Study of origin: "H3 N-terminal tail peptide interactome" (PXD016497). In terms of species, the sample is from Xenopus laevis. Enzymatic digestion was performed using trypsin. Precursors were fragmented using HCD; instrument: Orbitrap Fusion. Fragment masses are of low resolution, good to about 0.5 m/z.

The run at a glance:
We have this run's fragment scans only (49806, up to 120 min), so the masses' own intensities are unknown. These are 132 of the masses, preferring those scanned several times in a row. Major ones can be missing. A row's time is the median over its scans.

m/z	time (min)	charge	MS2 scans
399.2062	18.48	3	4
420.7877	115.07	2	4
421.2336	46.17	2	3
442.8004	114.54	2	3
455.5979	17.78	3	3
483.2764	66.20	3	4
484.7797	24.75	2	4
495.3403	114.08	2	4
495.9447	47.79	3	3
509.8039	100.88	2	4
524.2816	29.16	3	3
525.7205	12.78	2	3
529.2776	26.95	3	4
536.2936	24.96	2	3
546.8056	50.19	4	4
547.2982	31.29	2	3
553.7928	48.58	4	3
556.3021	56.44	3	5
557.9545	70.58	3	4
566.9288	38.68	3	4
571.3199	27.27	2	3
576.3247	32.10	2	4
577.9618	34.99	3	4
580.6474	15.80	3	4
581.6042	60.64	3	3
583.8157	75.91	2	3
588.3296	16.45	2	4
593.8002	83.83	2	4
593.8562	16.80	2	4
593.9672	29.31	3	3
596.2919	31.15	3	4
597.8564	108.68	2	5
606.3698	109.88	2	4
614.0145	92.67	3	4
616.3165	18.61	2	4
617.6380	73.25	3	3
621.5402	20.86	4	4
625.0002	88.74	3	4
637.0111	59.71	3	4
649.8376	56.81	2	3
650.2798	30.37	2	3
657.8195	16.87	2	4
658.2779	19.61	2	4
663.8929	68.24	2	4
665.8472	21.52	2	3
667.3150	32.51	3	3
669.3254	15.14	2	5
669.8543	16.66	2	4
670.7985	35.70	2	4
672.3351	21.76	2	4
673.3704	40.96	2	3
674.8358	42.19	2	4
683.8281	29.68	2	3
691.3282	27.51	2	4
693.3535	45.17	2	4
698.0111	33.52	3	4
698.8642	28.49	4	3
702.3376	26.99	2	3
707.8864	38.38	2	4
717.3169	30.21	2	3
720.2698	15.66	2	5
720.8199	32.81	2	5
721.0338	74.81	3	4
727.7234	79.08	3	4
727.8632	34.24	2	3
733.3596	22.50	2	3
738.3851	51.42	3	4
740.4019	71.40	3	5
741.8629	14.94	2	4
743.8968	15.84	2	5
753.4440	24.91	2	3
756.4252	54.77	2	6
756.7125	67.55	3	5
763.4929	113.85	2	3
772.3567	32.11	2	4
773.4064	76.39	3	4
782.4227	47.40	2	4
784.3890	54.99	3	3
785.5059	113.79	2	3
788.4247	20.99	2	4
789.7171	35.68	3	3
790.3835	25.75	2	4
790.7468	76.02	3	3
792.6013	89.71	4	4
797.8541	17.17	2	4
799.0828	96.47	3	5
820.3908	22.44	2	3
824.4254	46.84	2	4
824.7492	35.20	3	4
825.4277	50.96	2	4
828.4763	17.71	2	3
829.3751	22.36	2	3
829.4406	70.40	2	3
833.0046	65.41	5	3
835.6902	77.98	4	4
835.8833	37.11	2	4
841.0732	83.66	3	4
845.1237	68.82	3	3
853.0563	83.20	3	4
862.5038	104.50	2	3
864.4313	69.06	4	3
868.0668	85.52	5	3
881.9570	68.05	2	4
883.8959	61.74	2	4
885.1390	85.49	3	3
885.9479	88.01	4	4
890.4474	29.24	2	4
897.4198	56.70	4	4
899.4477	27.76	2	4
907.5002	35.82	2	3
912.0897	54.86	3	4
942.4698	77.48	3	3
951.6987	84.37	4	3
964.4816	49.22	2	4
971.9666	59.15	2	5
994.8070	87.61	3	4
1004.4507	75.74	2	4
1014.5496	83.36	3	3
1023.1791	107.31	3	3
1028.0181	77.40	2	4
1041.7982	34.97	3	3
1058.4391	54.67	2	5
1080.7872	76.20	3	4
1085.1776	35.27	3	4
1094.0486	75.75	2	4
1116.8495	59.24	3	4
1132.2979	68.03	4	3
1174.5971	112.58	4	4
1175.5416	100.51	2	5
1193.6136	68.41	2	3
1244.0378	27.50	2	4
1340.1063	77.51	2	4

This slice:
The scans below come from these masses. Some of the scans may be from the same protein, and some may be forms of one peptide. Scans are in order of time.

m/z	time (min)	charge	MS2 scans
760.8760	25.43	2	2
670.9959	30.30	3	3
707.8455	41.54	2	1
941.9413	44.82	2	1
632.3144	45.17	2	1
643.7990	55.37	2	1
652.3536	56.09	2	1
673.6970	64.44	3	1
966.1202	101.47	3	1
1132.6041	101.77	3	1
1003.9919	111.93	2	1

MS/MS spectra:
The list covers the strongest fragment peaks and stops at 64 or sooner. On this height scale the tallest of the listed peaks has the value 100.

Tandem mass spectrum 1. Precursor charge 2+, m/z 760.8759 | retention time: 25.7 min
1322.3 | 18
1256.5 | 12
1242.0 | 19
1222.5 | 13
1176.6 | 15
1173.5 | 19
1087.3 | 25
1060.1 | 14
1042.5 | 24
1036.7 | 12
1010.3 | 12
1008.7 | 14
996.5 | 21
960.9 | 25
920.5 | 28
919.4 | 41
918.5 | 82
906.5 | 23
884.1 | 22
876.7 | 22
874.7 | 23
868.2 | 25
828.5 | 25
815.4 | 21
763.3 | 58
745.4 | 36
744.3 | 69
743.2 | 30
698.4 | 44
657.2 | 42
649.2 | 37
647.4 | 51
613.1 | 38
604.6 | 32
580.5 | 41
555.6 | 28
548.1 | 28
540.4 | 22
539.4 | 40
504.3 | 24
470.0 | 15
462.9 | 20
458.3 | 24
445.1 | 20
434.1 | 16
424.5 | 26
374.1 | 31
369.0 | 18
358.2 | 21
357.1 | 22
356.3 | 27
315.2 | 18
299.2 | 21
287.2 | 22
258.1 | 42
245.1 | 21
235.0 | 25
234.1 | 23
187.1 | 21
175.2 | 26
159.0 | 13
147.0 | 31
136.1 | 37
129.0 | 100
Peptide: unidentified

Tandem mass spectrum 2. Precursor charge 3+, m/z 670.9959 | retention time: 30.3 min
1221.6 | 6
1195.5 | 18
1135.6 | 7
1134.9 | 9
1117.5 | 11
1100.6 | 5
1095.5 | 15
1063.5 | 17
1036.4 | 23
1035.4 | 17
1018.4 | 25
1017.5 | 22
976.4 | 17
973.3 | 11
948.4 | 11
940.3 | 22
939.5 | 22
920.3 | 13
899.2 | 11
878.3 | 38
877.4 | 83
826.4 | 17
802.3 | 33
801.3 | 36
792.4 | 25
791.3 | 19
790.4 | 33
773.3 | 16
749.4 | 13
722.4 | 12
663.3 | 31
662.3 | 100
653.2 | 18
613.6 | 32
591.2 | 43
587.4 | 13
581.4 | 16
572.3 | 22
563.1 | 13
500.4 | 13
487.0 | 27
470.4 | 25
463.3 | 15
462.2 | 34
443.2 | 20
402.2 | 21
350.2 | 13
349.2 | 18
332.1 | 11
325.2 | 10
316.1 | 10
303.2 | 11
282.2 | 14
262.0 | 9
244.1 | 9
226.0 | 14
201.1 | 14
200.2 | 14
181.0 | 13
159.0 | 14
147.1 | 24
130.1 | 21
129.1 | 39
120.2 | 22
Peptide: KATAAENDFSVSQAELSSR
Confidence in the match: 99%
Ions assigned:
662.3	y6
877.4	y8
591.2	y5
878.3	y8 M+1
801.3	b8
462.2	y4
790.4	y7
1018.4	b10-NH3
572.3	b6
443.2	b5
791.3	y7 M+1
349.2	y3
976.4	y9
1035.4	b10
1063.5	y10
773.3	y7-NH3 or a8
463.3	y4 M+1
200.2	b2
948.4	b9
1117.5	b11-NH3
332.1	y3-NH3 or y6++
262.0	y2
244.1	y2-H2O
1221.6	b12

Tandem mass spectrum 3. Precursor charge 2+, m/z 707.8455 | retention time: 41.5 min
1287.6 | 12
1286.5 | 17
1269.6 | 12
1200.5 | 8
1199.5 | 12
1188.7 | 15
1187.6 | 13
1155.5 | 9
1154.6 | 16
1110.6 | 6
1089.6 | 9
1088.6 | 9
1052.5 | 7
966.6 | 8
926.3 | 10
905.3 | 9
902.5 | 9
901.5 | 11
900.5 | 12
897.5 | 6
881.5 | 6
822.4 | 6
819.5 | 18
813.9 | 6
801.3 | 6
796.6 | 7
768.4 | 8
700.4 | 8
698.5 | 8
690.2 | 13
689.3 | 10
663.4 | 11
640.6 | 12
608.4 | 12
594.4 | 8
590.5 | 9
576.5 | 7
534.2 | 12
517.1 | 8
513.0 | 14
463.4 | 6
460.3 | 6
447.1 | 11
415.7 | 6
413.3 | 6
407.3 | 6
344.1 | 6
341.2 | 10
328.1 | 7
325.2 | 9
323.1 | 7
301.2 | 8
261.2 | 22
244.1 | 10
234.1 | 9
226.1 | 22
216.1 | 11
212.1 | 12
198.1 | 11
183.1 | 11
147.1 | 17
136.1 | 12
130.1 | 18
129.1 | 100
Peptide: KSFFEELSADNK
Confidence in the match: 99%
Ions assigned:
129.1	y1-H2O
261.2	y2
1286.5	y11
147.1	y1
1154.6	b10
1287.6	y11 M+1
1199.5	y10
534.2	y5
1269.6	y11-NH3
198.1	b2-H2O
447.1	y4
216.1	b2
244.1	y2-NH3
905.3	y8
1155.5	b10 M+1
768.4	b6
1200.5	y10 M+1
517.1	y5-NH3
1052.5	y9
881.5	b7

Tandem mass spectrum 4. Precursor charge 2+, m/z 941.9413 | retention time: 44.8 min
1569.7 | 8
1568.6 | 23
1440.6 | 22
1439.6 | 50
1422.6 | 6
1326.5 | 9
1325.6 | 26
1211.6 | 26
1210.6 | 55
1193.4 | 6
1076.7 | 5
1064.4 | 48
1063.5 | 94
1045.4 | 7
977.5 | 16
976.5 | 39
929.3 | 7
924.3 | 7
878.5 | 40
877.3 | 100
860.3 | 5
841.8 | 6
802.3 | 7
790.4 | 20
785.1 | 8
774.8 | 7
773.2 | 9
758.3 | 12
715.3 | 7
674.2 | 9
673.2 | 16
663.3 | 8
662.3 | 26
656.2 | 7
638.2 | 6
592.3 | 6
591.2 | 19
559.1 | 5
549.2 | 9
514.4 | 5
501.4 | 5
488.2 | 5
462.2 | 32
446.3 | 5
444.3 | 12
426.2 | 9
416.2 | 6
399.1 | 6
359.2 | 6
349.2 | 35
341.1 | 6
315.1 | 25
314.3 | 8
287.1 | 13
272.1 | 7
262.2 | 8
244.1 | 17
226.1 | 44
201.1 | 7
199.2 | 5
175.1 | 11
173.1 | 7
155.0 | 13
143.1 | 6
Against scan 2, the neutral mass is about 128.10 Da lighter. Recurring here: scan 2's y3, y4, y5, y6, y7, y8, y9 and y10. Moved by the same mass: that scan's b5 to 315.1 (b4 here), b8 to 673.2 (b7 here).
Peptide: ATAAENDFSVSQAELSSR
Confidence in the match: 99%
Ions assigned:
877.3	y8
1063.5	y10
1210.6	y11
1439.6	y13
1064.4	y10 M+1
226.1	b3-H2O
878.5	y8 M+1
976.5	y9
349.2	y3
462.2	y4
662.3	y6
1325.6	y12
1211.6	y11 M+1
315.1	b4
1568.6	y14
1440.6	y13 M+1
790.4	y7
591.2	y5
244.1	b3
977.5	y9 M+1
673.2	b7
287.1	a4
155.0	b2-H2O
444.3	b5 or y4-H2O
175.1	y1
1326.5	y12 M+1
426.2	b5-H2O
1569.7	y14 M+1
262.2	y2
173.1	b2
1045.4	y10-H2O
802.3	b8-H2O
656.2	b7-NH3
416.2	a5
1422.6	y13-NH3
592.3	y5 M+1

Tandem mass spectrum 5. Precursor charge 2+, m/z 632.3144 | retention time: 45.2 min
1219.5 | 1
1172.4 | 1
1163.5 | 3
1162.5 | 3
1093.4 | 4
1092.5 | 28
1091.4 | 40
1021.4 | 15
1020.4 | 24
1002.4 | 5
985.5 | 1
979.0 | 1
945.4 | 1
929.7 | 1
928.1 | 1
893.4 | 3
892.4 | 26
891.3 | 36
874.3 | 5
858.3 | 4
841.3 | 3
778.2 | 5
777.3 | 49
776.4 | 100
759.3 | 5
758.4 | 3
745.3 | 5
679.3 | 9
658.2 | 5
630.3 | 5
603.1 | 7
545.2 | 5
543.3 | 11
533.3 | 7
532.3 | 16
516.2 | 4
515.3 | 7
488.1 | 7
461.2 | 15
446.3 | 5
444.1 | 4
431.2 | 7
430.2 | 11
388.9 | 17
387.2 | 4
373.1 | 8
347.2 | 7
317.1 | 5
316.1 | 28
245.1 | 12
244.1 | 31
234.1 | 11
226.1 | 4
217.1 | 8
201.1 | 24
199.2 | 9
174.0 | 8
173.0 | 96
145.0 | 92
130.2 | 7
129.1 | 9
Peptide: TAAEDPFANLSK
Confidence in the match: 99%
Ions assigned:
776.4	y7
173.0	b2
145.0	a2
777.3	y7 M+1
1091.4	y10
891.3	y8
244.1	b3
1092.5	y10 M+1
892.4	y8 M+1
1020.4	y9
388.9	y7++
532.3	y5
461.2	y4
1021.4	y9 M+1
234.1	y2
679.3	y6
129.1	y1-H2O
373.1	b4
217.1	y2-NH3
347.2	y3
488.1	b5
515.3	y5-NH3
533.3	y5 M+1
874.3	y8-NH3
759.3	y7-NH3
446.3	y8++
444.1	y4-NH3
226.1	b3-H2O
758.4	y7-H2O
1162.5	y11
1163.5	y11 M+1

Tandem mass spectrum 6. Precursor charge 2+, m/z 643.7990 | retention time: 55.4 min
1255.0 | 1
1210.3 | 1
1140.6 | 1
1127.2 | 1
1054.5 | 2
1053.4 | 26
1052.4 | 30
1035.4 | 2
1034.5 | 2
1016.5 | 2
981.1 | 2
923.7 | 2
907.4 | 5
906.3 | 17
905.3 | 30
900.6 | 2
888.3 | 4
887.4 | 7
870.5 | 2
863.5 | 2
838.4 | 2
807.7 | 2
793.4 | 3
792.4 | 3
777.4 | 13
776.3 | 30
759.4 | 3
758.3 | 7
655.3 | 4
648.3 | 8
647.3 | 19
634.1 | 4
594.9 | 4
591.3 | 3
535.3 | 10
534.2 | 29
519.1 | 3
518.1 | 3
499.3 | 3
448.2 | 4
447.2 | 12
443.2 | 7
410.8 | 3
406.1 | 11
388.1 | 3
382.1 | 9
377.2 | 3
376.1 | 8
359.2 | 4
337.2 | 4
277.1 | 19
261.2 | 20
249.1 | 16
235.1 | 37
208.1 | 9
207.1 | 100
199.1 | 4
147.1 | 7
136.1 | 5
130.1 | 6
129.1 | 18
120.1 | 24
Compared with scan 3, the neutral mass is about 128.09 Da lighter. Shared peaks include scan 3's y1, y2, y4, y5, y8 and y9.
Peptide: SFFEELSADNK
Confidence in the match: 99%
Ions assigned:
207.1	a2
235.1	b2
905.3	y8
776.3	y7
1052.4	y9
534.2	y5
120.1	imm F
261.2	y2
647.3	y6
129.1	y1-H2O
906.3	y8 M+1
777.4	y7 M+1
447.2	y4
535.3	y5 M+1
382.1	b3
376.1	y3
648.3	y6 M+1
887.4	y8-H2O
147.1	y1
758.3	y7-H2O
448.2	y4 M+1
359.2	y3-NH3
591.3	y10-H2O++
759.4	y7-H2O M+1
1035.4	y9-NH3
1034.5	y9-H2O

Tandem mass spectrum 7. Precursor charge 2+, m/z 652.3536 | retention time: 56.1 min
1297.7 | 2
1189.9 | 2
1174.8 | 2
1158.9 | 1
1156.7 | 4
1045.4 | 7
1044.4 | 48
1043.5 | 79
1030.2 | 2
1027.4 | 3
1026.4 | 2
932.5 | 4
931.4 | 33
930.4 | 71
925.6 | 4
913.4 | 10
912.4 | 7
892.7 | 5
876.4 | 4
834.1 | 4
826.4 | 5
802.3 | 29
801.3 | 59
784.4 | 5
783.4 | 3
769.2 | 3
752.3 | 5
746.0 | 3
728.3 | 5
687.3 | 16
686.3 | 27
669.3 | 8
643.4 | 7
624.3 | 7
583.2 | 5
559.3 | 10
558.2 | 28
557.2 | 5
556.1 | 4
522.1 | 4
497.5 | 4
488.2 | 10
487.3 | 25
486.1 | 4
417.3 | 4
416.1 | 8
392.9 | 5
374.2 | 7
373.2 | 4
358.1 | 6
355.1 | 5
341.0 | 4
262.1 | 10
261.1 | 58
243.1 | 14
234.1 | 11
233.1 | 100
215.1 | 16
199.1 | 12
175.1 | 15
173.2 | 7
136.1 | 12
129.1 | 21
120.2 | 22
Peptide: FLLEDQAAQIR
Confidence in the match: 99%
Ions assigned:
233.1	a2
1043.5	y9
930.4	y8
801.3	y7
261.1	b2
1044.4	y9 M+1
931.4	y8 M+1
802.3	y7 M+1
558.2	y5
686.3	y6
487.3	y4
687.3	y6 M+1
175.1	y1
243.1	b2-H2O
913.4	y8-NH3
559.3	y5 M+1
488.2	y4 M+1
416.1	y3
669.3	y6-NH3
374.2	b3
643.4	p-H2O++
912.4	y8-H2O
784.4	y7-NH3
728.3	b6-H2O
1156.7	y10
783.4	y7-H2O
1026.4	y9-NH3

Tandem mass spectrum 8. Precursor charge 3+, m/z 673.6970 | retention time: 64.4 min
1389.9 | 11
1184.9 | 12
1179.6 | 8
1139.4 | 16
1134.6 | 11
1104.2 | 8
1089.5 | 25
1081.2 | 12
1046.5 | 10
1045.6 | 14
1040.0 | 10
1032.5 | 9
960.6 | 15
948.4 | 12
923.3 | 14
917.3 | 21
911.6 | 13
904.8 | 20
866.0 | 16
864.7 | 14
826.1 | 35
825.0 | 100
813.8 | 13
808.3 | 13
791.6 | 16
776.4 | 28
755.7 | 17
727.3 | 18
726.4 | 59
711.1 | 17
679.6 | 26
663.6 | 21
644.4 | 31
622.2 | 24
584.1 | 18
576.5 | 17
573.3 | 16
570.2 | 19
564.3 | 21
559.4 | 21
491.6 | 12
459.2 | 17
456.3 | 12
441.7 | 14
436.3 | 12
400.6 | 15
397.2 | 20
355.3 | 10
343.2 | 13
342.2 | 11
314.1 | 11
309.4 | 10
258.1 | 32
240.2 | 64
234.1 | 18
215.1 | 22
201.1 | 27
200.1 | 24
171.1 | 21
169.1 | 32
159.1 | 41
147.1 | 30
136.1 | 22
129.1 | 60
Peptide: VSALPVVDDSGRVVDIYSK
Confidence in the match: 99%
Ions assigned:
825.0	y15++
240.2	b3-H2O
129.1	y1-H2O
159.1	a2
169.1	b2-H2O
258.1	b3
147.1	y1
776.4	y14++
136.1	imm Y
917.3	y17++
397.2	y3
234.1	y2
755.7	b15++
960.6	y18++
343.2	a4

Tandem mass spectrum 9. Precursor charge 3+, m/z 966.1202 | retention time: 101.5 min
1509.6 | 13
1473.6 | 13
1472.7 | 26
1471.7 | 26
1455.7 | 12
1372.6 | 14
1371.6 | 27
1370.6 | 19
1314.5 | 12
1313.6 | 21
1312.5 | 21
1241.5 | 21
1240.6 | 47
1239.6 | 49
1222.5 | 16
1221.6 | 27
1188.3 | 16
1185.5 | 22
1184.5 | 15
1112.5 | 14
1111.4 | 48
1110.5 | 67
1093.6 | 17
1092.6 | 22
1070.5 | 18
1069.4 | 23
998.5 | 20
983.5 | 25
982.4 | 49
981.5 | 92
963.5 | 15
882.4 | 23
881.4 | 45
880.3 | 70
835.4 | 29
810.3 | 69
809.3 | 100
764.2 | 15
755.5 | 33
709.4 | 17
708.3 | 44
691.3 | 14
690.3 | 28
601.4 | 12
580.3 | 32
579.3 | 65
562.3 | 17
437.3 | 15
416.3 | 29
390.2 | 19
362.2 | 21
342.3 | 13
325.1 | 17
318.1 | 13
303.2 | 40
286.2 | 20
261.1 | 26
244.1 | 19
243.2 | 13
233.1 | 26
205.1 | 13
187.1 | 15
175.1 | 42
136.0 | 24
Peptide: IGFFNQQYADQLTMEETATEYLQR
Confidence in the match: 99%
Ions assigned:
809.3	y6
981.5	y8
880.3	y7
1110.5	y9
579.3	y4 or b5
982.4	y8 M+1
1239.6	y10
1111.4	y9 M+1
1240.6	y10 M+1
881.4	y7 M+1
708.3	y5
175.1	y1
303.2	y2
416.3	y3
835.4	b7
690.3	b6-NH3 or y5-H2O
1221.6	y10-H2O
233.1	b4++
1472.7	y12 M+1
1471.7	y12
136.0	imm Y
1069.4	b9
1092.6	y9-H2O
1312.5	b11
1313.6	b11 M+1
998.5	b8
286.2	y2-NH3
1370.6	y11
1070.5	b9 M+1
562.3	b5-NH3 or y4-NH3
709.4	y5 M+1
1093.6	y9-H2O M+1
963.5	y8-H2O
1184.5	b10
764.2	b13++
1509.6	b13-NH3
318.1	b3

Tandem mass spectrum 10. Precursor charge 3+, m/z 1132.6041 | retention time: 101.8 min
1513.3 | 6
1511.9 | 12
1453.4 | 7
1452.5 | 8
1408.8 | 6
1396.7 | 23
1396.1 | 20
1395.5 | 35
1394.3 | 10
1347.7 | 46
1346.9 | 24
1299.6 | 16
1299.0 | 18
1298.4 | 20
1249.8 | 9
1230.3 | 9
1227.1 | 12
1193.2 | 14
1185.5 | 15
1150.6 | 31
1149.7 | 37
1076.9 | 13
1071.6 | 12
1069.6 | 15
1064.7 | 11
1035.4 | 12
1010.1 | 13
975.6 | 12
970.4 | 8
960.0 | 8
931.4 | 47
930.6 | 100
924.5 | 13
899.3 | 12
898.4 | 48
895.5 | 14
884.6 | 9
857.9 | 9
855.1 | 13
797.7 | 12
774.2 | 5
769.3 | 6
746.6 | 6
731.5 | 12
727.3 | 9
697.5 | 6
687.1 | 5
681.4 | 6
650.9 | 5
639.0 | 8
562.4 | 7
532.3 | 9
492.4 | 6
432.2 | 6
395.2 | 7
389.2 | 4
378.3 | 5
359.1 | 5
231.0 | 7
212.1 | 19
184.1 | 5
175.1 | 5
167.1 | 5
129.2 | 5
Peptide: FTFPNPPPLSPPILGLHGVDFGYSGQKPLFR
Confidence in the match: 90%
Ions assigned:
930.6	y26+++ or y17-H2O++
898.4	b8
1149.7	y21++
1395.5	y26++
1346.9	y25++
1298.4	y24++
1299.6	y11
1193.2	y22++
899.3	b8 M+1
532.3	y4
1249.8	y23++
1452.5	y27++
231.0	b2-H2O
378.3	b3-H2O
175.1	y1

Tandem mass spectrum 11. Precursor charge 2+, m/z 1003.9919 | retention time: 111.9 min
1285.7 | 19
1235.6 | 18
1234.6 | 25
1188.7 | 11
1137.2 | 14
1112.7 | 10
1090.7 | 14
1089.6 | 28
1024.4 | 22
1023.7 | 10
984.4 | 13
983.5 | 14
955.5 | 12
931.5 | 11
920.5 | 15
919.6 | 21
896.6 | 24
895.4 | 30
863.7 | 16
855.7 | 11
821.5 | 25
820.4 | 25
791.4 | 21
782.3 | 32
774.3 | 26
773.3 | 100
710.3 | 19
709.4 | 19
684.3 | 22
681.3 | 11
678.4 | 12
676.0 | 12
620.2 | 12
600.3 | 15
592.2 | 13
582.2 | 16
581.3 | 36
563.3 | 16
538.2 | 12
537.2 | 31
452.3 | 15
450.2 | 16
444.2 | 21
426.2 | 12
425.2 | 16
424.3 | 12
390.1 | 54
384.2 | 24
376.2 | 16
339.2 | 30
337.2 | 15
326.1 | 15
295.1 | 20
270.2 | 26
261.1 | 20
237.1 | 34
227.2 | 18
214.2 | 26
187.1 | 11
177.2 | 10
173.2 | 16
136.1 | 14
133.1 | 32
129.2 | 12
Peptide: TGGVEPQLLEPIPYEFM(ox)A
Confidence in the match: 90%
Ions assigned:
773.3	y6
237.1	y2
782.3	b8
895.4	b9
774.3	y6 M+1
1234.6	b12
384.2	y3
1024.4	b10
444.2	b5
1235.6	b12 M+1
983.5	y8
136.1	imm Y
676.0	y5
1112.7	y9

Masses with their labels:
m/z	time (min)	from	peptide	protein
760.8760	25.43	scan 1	unknown	-
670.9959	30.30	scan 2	KATAAENDFSVSQAELSSR	abcf1.L
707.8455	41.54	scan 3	KSFFEELSADNK	abcf1.L
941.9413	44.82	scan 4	ATAAENDFSVSQAELSSR	abcf1.L
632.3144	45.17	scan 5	TAAEDPFANLSK	abcf1.L
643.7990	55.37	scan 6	SFFEELSADNK	abcf1.L
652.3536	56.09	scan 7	FLLEDQAAQIR	mad1l1.L
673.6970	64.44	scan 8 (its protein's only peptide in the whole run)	VSALPVVDDSGRVVDIYSK	5'-AMP-activated protein kinase subunit gamma-1 (A0A974DPP1) (rests on one peptide)
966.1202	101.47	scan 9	IGFFNQQYADQLTMEETATEYLQR	abcf1.L
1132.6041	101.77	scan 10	FTFPNPPPLSPPILGLHGVDFGYSGQKPLFR	abcf1.L
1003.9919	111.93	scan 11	TGGVEPQLLEPIPYEFM(ox)A	rpl21.L

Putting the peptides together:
- Scans 2, 3, 4, 5, 6, 9 and 10: 7 peptides of ATP-binding cassette sub-family F member 1 (abcf1.L, Q66J73). These scans cover residues 36-47, 285-296, 317-335, 653-683 and 731-754 of its 888 residues.